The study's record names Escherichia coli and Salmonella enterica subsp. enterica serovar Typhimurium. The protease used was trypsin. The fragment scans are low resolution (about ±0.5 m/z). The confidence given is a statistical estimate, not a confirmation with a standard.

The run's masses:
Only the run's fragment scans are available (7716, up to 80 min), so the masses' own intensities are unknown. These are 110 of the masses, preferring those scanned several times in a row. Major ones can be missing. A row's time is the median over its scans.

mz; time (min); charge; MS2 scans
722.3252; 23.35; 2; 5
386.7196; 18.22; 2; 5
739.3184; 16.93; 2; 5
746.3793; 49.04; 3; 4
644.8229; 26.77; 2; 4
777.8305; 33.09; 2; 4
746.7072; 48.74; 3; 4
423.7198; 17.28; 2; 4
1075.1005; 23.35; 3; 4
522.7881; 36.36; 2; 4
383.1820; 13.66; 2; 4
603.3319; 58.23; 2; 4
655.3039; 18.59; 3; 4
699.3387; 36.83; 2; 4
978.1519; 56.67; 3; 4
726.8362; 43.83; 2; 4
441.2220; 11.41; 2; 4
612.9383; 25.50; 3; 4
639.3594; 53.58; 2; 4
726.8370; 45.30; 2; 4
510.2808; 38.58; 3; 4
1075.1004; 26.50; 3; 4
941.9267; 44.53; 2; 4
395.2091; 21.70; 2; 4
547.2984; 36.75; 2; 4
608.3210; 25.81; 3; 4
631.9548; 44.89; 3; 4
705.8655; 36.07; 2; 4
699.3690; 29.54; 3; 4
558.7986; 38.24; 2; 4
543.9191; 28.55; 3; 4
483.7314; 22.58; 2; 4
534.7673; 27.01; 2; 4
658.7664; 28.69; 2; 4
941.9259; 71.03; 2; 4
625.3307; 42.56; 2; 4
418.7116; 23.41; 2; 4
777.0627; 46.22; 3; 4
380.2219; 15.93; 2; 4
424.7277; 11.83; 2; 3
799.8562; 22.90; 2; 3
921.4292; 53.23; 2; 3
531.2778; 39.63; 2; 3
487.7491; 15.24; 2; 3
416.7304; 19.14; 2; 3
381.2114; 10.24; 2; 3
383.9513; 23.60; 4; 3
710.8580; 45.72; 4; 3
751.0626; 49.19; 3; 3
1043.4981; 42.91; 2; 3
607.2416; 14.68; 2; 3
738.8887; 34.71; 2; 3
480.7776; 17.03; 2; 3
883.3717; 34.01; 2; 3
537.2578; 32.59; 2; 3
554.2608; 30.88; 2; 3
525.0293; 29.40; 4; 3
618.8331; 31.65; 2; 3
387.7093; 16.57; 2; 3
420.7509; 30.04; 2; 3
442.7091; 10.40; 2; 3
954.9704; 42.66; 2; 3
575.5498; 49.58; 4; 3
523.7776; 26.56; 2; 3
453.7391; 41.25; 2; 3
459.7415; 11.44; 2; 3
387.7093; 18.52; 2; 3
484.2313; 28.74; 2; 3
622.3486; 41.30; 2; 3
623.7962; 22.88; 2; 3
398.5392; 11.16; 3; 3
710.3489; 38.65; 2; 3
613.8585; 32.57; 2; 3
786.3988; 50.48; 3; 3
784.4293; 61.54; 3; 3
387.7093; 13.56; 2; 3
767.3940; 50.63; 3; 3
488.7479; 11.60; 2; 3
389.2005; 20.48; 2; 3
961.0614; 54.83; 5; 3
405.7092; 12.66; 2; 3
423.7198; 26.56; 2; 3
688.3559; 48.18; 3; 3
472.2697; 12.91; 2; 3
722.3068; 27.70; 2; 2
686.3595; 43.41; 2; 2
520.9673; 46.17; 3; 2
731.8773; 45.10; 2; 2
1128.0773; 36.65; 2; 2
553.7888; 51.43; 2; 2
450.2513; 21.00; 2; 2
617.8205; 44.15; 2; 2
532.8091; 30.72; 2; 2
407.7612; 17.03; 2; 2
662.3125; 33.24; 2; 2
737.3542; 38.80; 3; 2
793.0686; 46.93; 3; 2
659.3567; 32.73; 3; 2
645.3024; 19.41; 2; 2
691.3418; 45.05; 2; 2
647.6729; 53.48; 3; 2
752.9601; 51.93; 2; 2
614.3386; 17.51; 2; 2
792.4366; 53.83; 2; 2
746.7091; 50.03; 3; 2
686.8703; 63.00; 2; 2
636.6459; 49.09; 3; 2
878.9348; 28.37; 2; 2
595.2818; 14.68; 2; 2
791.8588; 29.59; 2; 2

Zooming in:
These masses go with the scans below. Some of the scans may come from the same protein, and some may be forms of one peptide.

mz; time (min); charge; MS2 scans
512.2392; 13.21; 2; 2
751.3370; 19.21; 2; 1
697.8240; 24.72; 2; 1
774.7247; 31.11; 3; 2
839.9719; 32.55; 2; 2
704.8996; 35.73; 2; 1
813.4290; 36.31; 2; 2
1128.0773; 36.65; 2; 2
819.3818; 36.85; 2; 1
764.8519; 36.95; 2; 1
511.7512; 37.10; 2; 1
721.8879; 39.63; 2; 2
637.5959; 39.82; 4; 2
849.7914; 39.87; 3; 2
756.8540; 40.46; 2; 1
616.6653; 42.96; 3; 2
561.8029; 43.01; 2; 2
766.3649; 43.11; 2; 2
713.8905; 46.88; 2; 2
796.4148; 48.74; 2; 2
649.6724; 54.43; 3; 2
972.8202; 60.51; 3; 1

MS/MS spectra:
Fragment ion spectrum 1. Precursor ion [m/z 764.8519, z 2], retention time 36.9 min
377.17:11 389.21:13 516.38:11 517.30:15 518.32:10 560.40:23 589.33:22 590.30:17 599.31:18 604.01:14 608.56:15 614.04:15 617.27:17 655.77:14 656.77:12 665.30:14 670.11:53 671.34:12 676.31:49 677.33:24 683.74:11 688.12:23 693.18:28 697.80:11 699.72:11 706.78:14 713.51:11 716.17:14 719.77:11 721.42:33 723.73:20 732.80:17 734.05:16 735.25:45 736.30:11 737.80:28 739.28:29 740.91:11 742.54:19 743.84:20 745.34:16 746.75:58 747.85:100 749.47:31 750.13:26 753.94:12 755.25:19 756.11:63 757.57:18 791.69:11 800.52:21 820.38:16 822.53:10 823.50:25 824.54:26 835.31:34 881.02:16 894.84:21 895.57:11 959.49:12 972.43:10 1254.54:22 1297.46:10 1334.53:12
Fragment assignments: 389.21 is y3, 589.33 is y5, 676.31 is y6, 823.50 is y7, 517.30 is b4-NH3, 617.27 is b5-H2O, 835.31 is b7-H2O, 756.11 is precursor-H2O++, 677.33 is y6 isotope
Assignment: EM[Oxidation]EQTAFSAELTR - confident, 99%
Source protein: Nitrate/nitrite sensor protein NarX (narX, P0AFA3, Escherichia coli)

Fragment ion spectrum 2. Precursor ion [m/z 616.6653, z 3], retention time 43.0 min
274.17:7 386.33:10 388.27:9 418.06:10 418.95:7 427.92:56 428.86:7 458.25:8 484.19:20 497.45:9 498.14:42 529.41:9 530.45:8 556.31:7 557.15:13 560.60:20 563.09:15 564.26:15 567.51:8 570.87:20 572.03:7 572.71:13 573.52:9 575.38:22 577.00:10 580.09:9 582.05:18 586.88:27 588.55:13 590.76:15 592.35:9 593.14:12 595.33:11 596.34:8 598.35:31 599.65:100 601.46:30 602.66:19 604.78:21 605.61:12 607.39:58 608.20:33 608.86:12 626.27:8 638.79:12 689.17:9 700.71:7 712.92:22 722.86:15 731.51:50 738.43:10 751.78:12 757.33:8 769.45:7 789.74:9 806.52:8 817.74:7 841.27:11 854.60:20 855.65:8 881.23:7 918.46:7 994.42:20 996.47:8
Fragment assignments: 757.33 is y7, 854.60 is y8, 427.92 is y8++, 731.51 is y13++, 274.17 is b3, 994.42 is b9, 498.14 is b9++, 638.79 is b12++, 484.19 is b5 or y9++, 855.65 is y8 isotope
Assignment: SGEIPM[Oxidation]HLLPGQAVNLR - confident, 98%
Source protein: Tetraacyldisaccharide 4'-kinase (lpxK, Q8XDH0, Escherichia coli)

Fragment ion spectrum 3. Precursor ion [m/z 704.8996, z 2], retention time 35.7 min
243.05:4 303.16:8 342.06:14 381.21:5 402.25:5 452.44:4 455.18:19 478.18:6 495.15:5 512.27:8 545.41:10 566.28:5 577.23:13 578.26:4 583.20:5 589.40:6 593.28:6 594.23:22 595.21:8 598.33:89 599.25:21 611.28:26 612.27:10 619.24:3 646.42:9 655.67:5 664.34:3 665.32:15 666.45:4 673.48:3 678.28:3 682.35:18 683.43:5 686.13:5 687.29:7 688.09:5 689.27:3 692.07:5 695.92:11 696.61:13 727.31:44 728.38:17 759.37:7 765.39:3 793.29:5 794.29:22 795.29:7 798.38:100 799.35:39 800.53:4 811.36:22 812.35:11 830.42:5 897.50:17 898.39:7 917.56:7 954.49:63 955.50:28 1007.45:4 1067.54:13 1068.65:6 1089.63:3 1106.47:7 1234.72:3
Fragment assignments: 303.16 is y2, 402.25 is y3, 598.33 is y5, 727.31 is y6, 798.38 is y7, 897.50 is y8, 954.49 is y9, 1067.54 is y10, 342.06 is b3, 455.18 is b4, 512.27 is b5, 611.28 is b6, 682.35 is b7, 811.36 is b8, 1007.45 is b10, 1106.47 is b11, 1234.72 is b12, 646.42 is y12-H2O++, 495.15 is b5-NH3, 593.28 is b6-H2O, 594.23 is b6-NH3, 664.34 is b7-H2O, 665.32 is b7-NH3, 793.29 is b8-H2O, 794.29 is b8-NH3, 1089.63 is b11-NH3, 695.92 is precursor-H2O++, 696.61 is precursor-NH3++, 595.21 is b6-NH3 isotope, 599.25 is y5 isotope, 612.27 is b6 isotope, 666.45 is b7-NH3 isotope, 683.43 is b7 isotope, 728.38 is y6 isotope, 795.29 is b8-NH3 isotope, 799.35 is y7 isotope, 812.35 is b8 isotope, 898.39 is y8 isotope, 955.50 is y9 isotope, 1068.65 is y10 isotope
Assignment: VNQLGVAEPVVQR - confident, 99%
Source protein: Protein translocase subunit SecD (secD, P0AG91, Escherichia coli)

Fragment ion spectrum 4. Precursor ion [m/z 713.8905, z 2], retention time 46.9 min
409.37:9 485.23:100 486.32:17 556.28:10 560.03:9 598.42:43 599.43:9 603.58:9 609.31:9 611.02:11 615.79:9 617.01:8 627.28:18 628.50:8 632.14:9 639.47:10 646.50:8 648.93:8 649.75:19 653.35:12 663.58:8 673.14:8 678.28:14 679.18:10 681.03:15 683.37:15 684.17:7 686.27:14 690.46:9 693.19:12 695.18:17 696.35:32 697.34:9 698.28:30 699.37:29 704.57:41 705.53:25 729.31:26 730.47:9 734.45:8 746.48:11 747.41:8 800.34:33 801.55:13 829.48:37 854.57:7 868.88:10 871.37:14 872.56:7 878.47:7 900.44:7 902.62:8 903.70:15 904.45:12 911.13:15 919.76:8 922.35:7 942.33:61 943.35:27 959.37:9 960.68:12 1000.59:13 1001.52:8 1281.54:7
Fragment assignments: 485.23 is y5, 598.42 is y6, 729.31 is y7, 800.34 is y8, 871.37 is y9, 1000.59 is y10, 649.75 is y14++, 556.28 is b7, 627.28 is b8, 698.28 is b9, 829.48 is b10, 942.33 is b11, 854.57 is y9-NH3, 1281.54 is y14-NH3, 609.31 is b8-H2O, 704.57 is precursor-H2O++, 486.32 is y5 isotope, 599.43 is y6 isotope, 730.47 is y7 isotope, 872.56 is y9 isotope, 943.35 is b11 isotope, 1001.52 is y10 isotope
Assignment: GAVGAAEAAMIPAGLK - fairly confident, 90%
Source protein: Hexuronate transporter (exuT, P0AA79, Escherichia coli)

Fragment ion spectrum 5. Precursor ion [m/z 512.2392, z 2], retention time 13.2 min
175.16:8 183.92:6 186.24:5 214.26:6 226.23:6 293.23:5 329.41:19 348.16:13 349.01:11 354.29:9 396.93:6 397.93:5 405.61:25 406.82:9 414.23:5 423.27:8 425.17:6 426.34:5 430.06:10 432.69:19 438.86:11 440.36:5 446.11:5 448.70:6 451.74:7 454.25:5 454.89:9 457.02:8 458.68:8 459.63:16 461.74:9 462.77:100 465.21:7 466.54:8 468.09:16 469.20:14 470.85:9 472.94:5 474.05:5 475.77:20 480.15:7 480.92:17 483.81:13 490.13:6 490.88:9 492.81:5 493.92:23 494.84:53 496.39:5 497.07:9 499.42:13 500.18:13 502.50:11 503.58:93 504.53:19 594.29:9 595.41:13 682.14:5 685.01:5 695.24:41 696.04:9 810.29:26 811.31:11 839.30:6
Fragment assignments: 175.16 is y1, 594.29 is y4, 695.24 is y5, 348.16 is y5++, 810.29 is y6, 405.61 is y6++, 462.77 is y7++, 430.06 is b4, 446.11 is y3-NH3, 503.58 is precursor-H2O++, 696.04 is y5 isotope, 811.31 is y6 isotope
Assignment: VNDTMC[Carbamidomethyl]KR - fairly confident, 90%
Source protein: PTS system N-acetylglucosamine-specific EIICBA component (nagE, P09323, Escherichia coli)

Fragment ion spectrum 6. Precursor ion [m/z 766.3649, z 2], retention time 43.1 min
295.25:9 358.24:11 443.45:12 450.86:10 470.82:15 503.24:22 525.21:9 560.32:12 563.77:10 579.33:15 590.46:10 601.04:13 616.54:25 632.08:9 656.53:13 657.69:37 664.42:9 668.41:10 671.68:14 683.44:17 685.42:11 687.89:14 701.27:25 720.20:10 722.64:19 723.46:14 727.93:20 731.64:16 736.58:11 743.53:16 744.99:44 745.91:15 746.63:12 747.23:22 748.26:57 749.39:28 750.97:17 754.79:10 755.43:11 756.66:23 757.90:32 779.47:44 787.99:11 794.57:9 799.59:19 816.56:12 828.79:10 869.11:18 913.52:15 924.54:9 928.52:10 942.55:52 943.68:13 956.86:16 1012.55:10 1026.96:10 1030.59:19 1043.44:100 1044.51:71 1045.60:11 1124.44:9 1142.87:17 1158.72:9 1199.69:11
Fragment assignments: 503.24 is y4, 616.54 is y5, 779.47 is y6, 942.55 is y7, 1043.44 is y8, 1199.69 is y10, 657.69 is y12++, 590.46 is b7, 1158.72 is b11, 924.54 is y7-H2O, 943.68 is y7 isotope, 1044.51 is y8 isotope
Assignment: MSGGGVTYYLEQAR - confident, 99%
Source protein: Dimethyl sulfoxide reductase DmsA (dmsA, P18775, Escherichia coli)

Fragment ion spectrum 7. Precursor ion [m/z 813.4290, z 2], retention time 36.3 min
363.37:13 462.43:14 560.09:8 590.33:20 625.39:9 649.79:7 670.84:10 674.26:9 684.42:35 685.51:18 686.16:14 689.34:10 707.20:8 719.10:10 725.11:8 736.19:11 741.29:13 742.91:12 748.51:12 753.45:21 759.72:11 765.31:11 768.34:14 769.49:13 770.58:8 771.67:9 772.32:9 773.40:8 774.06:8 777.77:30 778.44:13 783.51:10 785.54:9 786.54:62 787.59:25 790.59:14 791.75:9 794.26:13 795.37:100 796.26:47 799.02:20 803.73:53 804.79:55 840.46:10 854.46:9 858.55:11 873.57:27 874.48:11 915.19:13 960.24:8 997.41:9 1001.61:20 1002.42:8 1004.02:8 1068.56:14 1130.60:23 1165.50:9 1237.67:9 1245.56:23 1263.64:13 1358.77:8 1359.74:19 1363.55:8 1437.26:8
Fragment assignments: 462.43 is y4, 590.33 is y5, 689.34 is y6, 786.54 is y7, 873.57 is y8, 1001.61 is y9, 1130.60 is y10, 1245.56 is y11, 1358.77 is y12, 777.77 is y14++, 625.39 is b6, 753.45 is b7, 840.46 is b8, 1263.64 is b12, 363.37 is b4-H2O or y3, 804.79 is precursor-H2O++, 787.59 is y7 isotope, 874.48 is y8 isotope, 1002.42 is y9 isotope
Assignment: APVLDEQSPVQVTSR - confident, 99%
Source protein: Ferredoxin-type protein NapH (napH, P33934, Escherichia coli)

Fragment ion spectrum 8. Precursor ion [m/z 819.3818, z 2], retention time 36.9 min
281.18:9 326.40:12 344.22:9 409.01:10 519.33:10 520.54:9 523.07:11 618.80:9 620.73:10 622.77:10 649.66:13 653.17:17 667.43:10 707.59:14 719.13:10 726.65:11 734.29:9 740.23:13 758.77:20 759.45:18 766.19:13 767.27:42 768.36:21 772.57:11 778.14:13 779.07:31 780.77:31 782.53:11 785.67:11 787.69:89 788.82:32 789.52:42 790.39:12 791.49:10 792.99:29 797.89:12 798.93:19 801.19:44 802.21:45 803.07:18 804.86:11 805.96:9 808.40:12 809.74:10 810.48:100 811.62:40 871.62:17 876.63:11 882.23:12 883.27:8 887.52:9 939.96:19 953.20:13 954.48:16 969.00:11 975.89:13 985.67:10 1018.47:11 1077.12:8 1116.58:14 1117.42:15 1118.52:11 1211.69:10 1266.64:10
Fragment assignments: 767.27 is y7, 1116.58 is y10, 871.62 is b7, 1018.47 is b8, 667.43 is b5-H2O or b11++, 810.48 is precursor-H2O++, 768.36 is y7 isotope
Assignment: ETYKYADM[Oxidation]LAMSAK - leaning, 70% or ETYKYADMLAM[Oxidation]SAK - doubtful, 30%
Too few site-determining ions to place the modification firmly.
Source protein: Tryptophanase (tnaA, Q8XB34, Escherichia coli)

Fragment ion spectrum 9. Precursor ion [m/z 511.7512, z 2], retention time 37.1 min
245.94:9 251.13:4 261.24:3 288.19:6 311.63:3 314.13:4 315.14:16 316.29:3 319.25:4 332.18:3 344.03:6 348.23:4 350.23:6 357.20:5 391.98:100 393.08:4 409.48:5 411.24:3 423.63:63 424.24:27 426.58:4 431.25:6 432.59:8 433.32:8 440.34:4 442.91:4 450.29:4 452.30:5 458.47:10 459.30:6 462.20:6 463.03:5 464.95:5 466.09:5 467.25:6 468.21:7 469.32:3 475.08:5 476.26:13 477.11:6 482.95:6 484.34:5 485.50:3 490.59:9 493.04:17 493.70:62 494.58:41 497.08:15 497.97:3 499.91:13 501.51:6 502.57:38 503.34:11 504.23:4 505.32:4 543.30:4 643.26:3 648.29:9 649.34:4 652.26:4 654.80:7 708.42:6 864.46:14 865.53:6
Fragment assignments: 315.14 is y3, 462.20 is y4, 648.29 is y5, 864.46 is y7, 476.26 is y8++, 245.94 is b3, 423.63 is y7-H2O++, 502.57 is precursor-H2O++, 649.34 is y5 isotope, 865.53 is y7 isotope
Assignment: ASSEWFPAK - confident, 98%
Source protein: Hexuronate transporter (exuT, P0AA79, Escherichia coli)

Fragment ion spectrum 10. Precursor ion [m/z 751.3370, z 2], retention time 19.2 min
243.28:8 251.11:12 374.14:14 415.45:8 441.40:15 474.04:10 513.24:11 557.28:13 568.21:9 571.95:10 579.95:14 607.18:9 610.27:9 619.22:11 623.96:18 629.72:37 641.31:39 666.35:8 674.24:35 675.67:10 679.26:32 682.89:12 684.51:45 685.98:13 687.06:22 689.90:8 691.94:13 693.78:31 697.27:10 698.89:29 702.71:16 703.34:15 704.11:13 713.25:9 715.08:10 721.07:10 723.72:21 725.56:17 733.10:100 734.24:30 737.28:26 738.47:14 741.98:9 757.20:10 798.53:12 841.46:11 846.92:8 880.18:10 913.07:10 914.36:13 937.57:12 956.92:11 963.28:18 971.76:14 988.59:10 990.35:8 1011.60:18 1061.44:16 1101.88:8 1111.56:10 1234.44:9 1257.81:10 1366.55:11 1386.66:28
Fragment assignments: 733.10 is y6, 990.35 is y8, 1061.44 is y9, 441.40 is b4, 641.31 is b6, 629.72 is b11++, 1386.66 is b12, 693.78 is b12++, 734.24 is y6 isotope
Assignment: LKQAAEQEEDDEP - confident, 99%
Source protein: UPF0761 membrane protein YihY (yihY, P0A8L0, Escherichia coli)

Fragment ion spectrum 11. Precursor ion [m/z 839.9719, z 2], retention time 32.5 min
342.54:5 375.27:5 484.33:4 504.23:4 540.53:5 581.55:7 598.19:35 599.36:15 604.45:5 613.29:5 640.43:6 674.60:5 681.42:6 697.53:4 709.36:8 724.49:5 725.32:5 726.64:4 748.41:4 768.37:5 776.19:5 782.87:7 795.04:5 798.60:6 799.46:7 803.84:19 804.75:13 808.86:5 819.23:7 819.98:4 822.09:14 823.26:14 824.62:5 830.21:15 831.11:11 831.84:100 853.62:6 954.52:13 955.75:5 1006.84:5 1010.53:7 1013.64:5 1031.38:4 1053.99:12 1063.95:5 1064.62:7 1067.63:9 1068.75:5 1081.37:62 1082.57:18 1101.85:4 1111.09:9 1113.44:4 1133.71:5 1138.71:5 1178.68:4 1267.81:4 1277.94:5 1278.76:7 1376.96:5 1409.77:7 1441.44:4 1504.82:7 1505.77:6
Against scan 3, this peptide measures about 270.14 Da heavier. Shared peaks include that scan's y7, y9 and y10. Shifted by that mass: scan 3's b8 to 1081.37 (b10 here), b12 to 1504.82 (b14 here).
Fragment assignments: 798.60 is y7, 954.52 is y9, 1067.63 is y10, 1081.37 is b10, 1504.82 is b14, 709.36 is y6-H2O, 1064.62 is b10-NH3, 697.53 is a6, 598.19 is y5 or y11++, 831.84 is precursor-NH3++, 1068.75 is y10 isotope, 1505.77 is b14 isotope
Assignment: NRVNQLGVAEPVVQR - confident, 99%
Source protein: Protein translocase subunit SecD (secD, P0AG91, Escherichia coli)

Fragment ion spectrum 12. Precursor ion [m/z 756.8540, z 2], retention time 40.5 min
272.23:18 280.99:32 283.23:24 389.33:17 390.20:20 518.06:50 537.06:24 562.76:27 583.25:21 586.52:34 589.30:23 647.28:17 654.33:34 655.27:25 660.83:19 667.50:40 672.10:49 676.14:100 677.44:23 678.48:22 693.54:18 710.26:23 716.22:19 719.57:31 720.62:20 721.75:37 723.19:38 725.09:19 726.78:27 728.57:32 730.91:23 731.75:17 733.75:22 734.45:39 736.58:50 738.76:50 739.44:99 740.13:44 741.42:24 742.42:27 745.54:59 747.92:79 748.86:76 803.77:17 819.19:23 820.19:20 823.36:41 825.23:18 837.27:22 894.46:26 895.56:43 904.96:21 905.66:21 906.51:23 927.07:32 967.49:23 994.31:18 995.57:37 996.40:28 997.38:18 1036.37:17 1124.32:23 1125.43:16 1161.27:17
Relative to scan 1, this peptide measures about 16.00 Da lighter. Recurring here: scan 1's y3, y5, y6 and y7.
Fragment assignments: 389.33 is y3, 589.30 is y5, 676.14 is y6, 823.36 is y7, 894.46 is y8, 995.57 is y9, 390.20 is b3, 837.27 is b7, 1124.32 is b10, 819.19 is b7-H2O, 518.06 is b4 or y4, 747.92 is precursor-H2O++, 996.40 is y9 isotope, 1125.43 is b10 isotope
Assignment: EMEQTAFSAELTR - confident, 99%
Source protein: Nitrate/nitrite sensor protein NarX (narX, P0AFA3, Escherichia coli)

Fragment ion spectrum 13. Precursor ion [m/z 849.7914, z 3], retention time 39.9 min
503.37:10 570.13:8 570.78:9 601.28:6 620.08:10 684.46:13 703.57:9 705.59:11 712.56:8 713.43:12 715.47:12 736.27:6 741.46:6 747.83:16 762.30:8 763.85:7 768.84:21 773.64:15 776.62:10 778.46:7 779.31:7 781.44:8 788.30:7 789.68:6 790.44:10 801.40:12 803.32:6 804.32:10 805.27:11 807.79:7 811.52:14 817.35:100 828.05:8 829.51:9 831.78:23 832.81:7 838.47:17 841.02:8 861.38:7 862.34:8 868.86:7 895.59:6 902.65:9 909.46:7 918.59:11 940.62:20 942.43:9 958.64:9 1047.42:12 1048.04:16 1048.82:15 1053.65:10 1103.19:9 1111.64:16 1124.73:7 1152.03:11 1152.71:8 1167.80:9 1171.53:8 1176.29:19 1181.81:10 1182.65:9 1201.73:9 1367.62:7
Fragment assignments: 503.37 is y4, 713.43 is y6, 940.62 is y8, 1053.65 is y9, 1124.73 is y10, 1181.81 is y11, 773.64 is y14++, 838.47 is y15++, 1048.04 is y18++, 1111.64 is y19++, 741.46 is y19+++, 1176.29 is y20++, 620.08 is b10++, 712.56 is b12++, 747.83 is b13++, 804.32 is b14++, 861.38 is b15++, 1152.03 is b20++, 801.40 is b21+++, 1182.65 is y11 isotope
Assignment: VPEQYQQEHVQGAINIPLKEVK - confident, 99%
Source protein: Thiosulfate sulfurtransferase PspE (pspE, P23857, Escherichia coli)

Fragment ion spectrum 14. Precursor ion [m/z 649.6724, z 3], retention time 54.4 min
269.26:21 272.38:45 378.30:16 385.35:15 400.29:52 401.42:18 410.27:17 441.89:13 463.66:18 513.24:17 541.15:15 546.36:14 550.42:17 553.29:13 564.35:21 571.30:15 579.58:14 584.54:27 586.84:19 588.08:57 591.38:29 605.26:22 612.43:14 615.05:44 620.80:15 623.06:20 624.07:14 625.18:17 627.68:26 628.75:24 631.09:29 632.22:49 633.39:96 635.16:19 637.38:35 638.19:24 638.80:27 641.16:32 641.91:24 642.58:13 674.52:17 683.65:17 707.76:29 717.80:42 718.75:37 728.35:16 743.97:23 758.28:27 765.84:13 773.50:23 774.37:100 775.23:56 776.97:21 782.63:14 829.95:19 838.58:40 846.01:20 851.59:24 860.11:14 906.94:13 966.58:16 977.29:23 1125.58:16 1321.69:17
Fragment assignments: 272.38 is y2, 400.29 is y3, 513.24 is y4, 588.08 is y10++, 637.38 is y11++, 674.52 is b7, 773.50 is b8, 546.36 is b11++, 1321.69 is b13, 717.80 is b14++, 774.37 is b15++, 838.58 is b16++, 401.42 is y3 isotope
Assignment: VGGM[Oxidation]AEIVGFNTELLQPR - confident, 99%
Source protein: D-amino acid dehydrogenase (dadA, P0A6J7, Escherichia coli)

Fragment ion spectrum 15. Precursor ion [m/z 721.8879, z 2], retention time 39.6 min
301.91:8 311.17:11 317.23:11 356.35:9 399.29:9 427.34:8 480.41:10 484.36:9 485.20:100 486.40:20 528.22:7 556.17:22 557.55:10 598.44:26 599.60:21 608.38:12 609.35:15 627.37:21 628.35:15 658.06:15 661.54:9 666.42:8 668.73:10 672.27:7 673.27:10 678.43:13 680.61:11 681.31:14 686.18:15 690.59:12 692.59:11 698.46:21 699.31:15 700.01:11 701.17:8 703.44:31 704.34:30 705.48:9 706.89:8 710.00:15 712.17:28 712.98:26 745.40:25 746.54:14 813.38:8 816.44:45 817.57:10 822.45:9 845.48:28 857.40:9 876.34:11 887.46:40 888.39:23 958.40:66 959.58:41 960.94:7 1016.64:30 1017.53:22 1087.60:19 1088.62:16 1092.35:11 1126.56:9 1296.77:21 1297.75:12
Against scan 4, this peptide measures about 15.99 Da heavier. Recurring here: that scan's b7, b8, b9, y5 and y6. Moved by the same mass: that scan's b10 to 845.48, b11 to 958.40, y7 to 745.40, y8 to 816.44, y9 to 887.46.
Fragment assignments: 317.23 is y3, 485.20 is y5, 598.44 is y6, 745.40 is y7, 816.44 is y8, 887.46 is y9, 1016.64 is y10, 1087.60 is y11, 608.38 is y13++, 658.06 is y14++, 356.35 is b5, 427.34 is b6, 556.17 is b7, 627.37 is b8, 698.46 is b9, 845.48 is b10, 958.40 is b11, 1126.56 is b13, 1296.77 is b15, 609.35 is b8-H2O, 399.29 is a6, 528.22 is a7, 486.40 is y5 isotope, 746.54 is y7 isotope, 817.57 is y8 isotope, 888.39 is y9 isotope, 959.58 is b11 isotope, 1017.53 is y10 isotope, 1088.62 is y11 isotope, 1297.75 is b15 isotope
Assignment: GAVGAAEAAM[Oxidation]IPAGLK - confident, 99%
Source protein: Hexuronate transporter (exuT, P0AA79, Escherichia coli)

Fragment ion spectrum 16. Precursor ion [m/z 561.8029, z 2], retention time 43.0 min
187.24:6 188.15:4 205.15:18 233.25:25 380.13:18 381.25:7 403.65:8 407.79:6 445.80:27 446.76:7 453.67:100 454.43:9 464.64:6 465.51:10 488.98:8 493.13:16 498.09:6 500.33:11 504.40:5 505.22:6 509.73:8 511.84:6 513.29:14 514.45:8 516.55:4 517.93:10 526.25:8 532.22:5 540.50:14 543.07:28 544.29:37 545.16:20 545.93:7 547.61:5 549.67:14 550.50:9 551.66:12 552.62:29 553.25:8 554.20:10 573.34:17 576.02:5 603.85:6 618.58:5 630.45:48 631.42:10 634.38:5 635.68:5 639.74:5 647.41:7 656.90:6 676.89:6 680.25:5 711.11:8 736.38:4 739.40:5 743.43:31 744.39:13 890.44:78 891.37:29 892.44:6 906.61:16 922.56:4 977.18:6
Fragment assignments: 573.34 is y6, 630.45 is y7, 743.43 is y8, 890.44 is y9, 445.80 is y9++, 233.25 is b2, 380.13 is b3, 493.13 is b4, 532.22 is b5-H2O, 205.15 is a2, 552.62 is precursor-H2O++, 631.42 is y7 isotope, 744.39 is y8 isotope, 891.37 is y9 isotope
Assignment: TMFIGGLQGAK - confident, 99%
Source protein: Uncharacterized protein YbjX (ybjX, P75829, Escherichia coli)

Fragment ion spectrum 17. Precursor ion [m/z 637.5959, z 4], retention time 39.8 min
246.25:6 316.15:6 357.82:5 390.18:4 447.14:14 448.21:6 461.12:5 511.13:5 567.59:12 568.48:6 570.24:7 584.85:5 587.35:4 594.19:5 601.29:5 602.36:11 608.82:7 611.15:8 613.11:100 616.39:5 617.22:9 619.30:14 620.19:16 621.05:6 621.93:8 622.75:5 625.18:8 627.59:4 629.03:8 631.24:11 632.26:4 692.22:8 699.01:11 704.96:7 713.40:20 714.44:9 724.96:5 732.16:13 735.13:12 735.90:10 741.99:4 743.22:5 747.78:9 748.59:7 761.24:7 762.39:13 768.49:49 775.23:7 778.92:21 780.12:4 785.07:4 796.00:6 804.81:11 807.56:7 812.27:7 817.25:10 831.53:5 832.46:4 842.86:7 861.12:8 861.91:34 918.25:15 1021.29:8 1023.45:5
The same neutral mass as scan 13, in a different charge state and at about the same time. Recurring here: scan 13's b10++, b13++, b14++ and y6.
Fragment assignments: 246.25 is y2, 616.39 is y5, 713.40 is y6, 704.96 is y13++, 699.01 is y18+++, 617.22 is b5, 620.19 is b10++, 747.78 is b13++, 804.81 is b14++, 861.91 is b15++, 918.25 is b16++, 768.49 is b20+++, 714.44 is y6 isotope
Assignment: VPEQYQQEHVQGAINIPLKEVK - confident, 99%
Source protein: Thiosulfate sulfurtransferase PspE (pspE, P23857, Escherichia coli)

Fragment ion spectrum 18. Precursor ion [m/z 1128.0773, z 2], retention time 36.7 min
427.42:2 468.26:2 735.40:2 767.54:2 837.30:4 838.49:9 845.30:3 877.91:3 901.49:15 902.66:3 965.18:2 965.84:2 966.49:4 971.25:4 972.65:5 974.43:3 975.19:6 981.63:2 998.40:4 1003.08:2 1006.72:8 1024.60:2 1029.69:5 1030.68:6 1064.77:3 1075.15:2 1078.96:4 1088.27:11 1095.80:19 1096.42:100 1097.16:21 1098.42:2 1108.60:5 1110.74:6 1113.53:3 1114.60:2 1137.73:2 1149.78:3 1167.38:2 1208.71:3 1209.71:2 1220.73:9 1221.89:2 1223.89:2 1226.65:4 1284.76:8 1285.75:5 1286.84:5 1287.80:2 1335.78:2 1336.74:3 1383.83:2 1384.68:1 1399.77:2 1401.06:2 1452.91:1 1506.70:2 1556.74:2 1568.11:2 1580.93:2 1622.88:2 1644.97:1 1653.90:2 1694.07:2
Fragment assignments: 901.49 is y8, 1029.69 is y9, 1284.76 is y12, 1399.77 is y13, 1006.72 is y19++, 1113.53 is b12, 1226.65 is b13, 1622.88 is b17, 468.26 is b5-NH3, 838.49 is b9-H2O, 1024.60 is b11-H2O, 1096.42 is b12-NH3, 1208.71 is b13-H2O, 1336.74 is b14-H2O, 902.66 is y8 isotope, 1114.60 is b12 isotope, 1285.75 is y12 isotope
Assignment: AGDQIQSGVDAAIKPGNTLPM[Oxidation]R - fairly confident, 90%
Source protein: Large ribosomal subunit protein uL2 (rplB, P60424, Escherichia coli)

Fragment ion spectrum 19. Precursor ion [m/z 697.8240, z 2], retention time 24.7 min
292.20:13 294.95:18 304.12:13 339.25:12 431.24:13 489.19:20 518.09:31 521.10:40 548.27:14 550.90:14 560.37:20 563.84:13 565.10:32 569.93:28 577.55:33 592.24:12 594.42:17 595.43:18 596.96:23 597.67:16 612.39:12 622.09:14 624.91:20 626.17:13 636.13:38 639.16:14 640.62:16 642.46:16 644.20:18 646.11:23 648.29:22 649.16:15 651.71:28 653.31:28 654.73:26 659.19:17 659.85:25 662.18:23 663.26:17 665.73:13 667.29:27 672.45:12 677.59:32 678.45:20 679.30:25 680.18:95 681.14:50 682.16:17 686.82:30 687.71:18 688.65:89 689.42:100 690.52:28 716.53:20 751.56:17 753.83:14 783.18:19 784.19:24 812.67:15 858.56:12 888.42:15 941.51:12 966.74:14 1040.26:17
Fragment assignments: 636.13 is y5, 783.18 is y6, 1040.26 is y8, 521.10 is y8++, 577.55 is y9++, 612.39 is b5, 304.12 is y2-H2O, 594.42 is b5-H2O, 941.51 is b8-NH3, 688.65 is precursor-H2O++
Assignment: QLLEQM[Oxidation]QADM[Oxidation]R - fairly confident, 85% or none of these - doubtful, 15%
Source protein: Cell division protein FtsN (ftsN, P29131, Escherichia coli)

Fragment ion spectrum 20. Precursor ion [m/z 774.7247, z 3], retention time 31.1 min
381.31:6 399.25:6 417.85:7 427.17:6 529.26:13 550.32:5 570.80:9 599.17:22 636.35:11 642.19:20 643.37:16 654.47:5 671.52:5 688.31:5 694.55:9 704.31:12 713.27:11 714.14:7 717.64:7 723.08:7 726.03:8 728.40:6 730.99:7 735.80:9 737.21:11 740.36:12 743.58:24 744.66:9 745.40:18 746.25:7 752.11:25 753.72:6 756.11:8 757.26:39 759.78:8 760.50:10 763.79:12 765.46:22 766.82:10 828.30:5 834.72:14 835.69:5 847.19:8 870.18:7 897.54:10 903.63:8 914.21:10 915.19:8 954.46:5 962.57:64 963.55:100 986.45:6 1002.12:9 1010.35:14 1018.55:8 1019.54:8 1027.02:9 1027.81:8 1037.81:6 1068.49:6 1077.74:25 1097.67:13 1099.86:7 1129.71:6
Fragment assignments: 529.26 is y4, 743.58 is y6, 1097.67 is y9, 914.21 is y17++, 962.57 is y18++, 1027.02 is y19++, 1077.74 is y20++, 399.25 is b4, 654.47 is b7, 847.19 is b17++, 381.31 is b4-H2O, 636.35 is b7-H2O or y18-H2O+++, 897.54 is b10 or b18++, 744.66 is y6 isotope
Assignment: APTEPSAGGEVKTPEQLTPEQR - confident, 99%
Source protein: Cell division protein FtsN (ftsN, P29131, Escherichia coli)

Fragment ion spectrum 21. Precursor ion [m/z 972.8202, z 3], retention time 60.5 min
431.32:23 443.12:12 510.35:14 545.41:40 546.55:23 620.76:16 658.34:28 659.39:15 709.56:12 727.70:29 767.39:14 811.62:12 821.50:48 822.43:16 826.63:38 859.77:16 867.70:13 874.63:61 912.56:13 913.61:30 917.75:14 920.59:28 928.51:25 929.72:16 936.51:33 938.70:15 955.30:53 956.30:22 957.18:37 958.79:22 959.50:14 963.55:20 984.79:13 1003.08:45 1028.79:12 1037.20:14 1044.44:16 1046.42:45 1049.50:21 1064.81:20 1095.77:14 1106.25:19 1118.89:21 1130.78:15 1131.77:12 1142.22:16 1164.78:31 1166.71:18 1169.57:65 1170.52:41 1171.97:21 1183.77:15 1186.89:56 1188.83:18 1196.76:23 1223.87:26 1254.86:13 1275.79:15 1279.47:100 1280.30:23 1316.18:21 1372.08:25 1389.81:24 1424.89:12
Fragment assignments: 431.32 is y4, 545.41 is y5, 658.34 is y6, 821.50 is y7, 936.51 is y8, 1049.50 is y9, 1164.78 is y10, 1424.89 is y12, 874.63 is y15++, 938.70 is y16++, 1046.42 is y19++, 1095.77 is y20++, 1223.87 is y23++, 826.63 is b8, 913.61 is b9, 984.79 is b10, 1169.57 is b12, 811.62 is b16++, 1186.89 is b22++, 1279.47 is b24++, 1372.08 is b26++, 510.35 is b5-H2O, 659.39 is y6 isotope, 822.43 is y7 isotope, 1170.52 is b12 isotope
Assignment: LVEEGAQVSAGQPILEMDLDYLNANAR - confident, 99%
Source protein: PTS system N-acetylglucosamine-specific EIICBA component (nagE, P09323, Escherichia coli)

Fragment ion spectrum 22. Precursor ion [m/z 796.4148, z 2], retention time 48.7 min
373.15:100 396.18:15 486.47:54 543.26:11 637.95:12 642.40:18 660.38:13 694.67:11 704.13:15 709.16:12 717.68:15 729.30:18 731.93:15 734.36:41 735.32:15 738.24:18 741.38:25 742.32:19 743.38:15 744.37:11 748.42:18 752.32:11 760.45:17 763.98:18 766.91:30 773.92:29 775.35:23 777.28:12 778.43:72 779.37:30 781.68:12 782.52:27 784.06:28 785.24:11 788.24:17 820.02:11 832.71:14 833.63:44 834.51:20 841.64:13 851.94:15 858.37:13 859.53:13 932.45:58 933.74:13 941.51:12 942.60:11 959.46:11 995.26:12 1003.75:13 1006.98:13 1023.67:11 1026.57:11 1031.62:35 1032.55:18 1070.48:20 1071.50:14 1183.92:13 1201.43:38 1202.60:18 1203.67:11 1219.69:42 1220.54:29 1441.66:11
Fragment assignments: 373.15 is y3, 486.47 is y4, 734.36 is y6, 833.63 is y7, 932.45 is y8, 1031.62 is y9, 731.93 is y14++, 660.38 is b7, 858.37 is b9, 959.46 is b10, 1219.69 is b12, 543.26 is b6-H2O, 642.40 is b7-H2O, 741.38 is b8-H2O, 941.51 is b10-H2O, 735.32 is y6 isotope, 834.51 is y7 isotope, 1032.55 is y9 isotope, 1220.54 is b12 isotope
Assignment: ESGGTEVVVTFIPEK - confident, 99%
Source protein: Nitrate/nitrite sensor protein NarX (narX, P0AFA3, Escherichia coli)

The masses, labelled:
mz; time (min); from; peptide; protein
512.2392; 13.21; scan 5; VNDTMC[Carbamidomethyl]KR; nagE
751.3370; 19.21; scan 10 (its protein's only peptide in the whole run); LKQAAEQEEDDEP; yihY (rests on one peptide)
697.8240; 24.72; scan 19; QLLEQM[Oxidation]QADM[Oxidation]R; ftsN
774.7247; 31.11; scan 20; APTEPSAGGEVKTPEQLTPEQR; ftsN
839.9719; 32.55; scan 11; NRVNQLGVAEPVVQR; secD
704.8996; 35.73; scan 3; VNQLGVAEPVVQR; secD
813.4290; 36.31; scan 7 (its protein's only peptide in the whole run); APVLDEQSPVQVTSR; napH (rests on one peptide)
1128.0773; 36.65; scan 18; AGDQIQSGVDAAIKPGNTLPM[Oxidation]R; rplB
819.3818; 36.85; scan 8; ETYKYADM[Oxidation]LAMSAK (site uncertain); tnaA
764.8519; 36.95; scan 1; EM[Oxidation]EQTAFSAELTR; narX
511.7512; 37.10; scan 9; ASSEWFPAK; exuT
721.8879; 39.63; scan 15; GAVGAAEAAM[Oxidation]IPAGLK; exuT
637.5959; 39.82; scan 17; VPEQYQQEHVQGAINIPLKEVK; pspE
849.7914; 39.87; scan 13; VPEQYQQEHVQGAINIPLKEVK; pspE
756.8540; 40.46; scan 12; EMEQTAFSAELTR; narX
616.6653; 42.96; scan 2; SGEIPM[Oxidation]HLLPGQAVNLR; lpxK
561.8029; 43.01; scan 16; TMFIGGLQGAK; ybjX
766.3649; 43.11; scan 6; MSGGGVTYYLEQAR; dmsA
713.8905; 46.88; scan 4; GAVGAAEAAMIPAGLK; exuT
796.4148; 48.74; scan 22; ESGGTEVVVTFIPEK; narX
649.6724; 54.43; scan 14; VGGM[Oxidation]AEIVGFNTELLQPR; dadA
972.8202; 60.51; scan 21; LVEEGAQVSAGQPILEMDLDYLNANAR; nagE

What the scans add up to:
- Scans 1, 12 and 22: 2 peptides of Nitrate/nitrite sensor protein NarX (narX, P0AFA3, Escherichia coli). These scans cover residues 76-88 and 573-587 of its 598 residues.
- Scans 3 and 11: 2 peptides of Protein translocase subunit SecD (secD, P0AG91, Escherichia coli). These scans cover residues 236-250 of its 615 residues.
- Scans 4, 9 and 15: 2 peptides of Hexuronate transporter (exuT, P0AA79, Escherichia coli). These scans cover residues 106-130 of its 432 residues.
- Scans 5 and 21: 2 peptides of PTS system N-acetylglucosamine-specific EIICBA component (nagE, P09323, Escherichia coli). These scans cover residues 426-433 and 585-611 of its 648 residues.
- Scans 19 and 20: 2 peptides of Cell division protein FtsN (ftsN, P29131, Escherichia coli). These scans cover residues 98-130 of its 319 residues.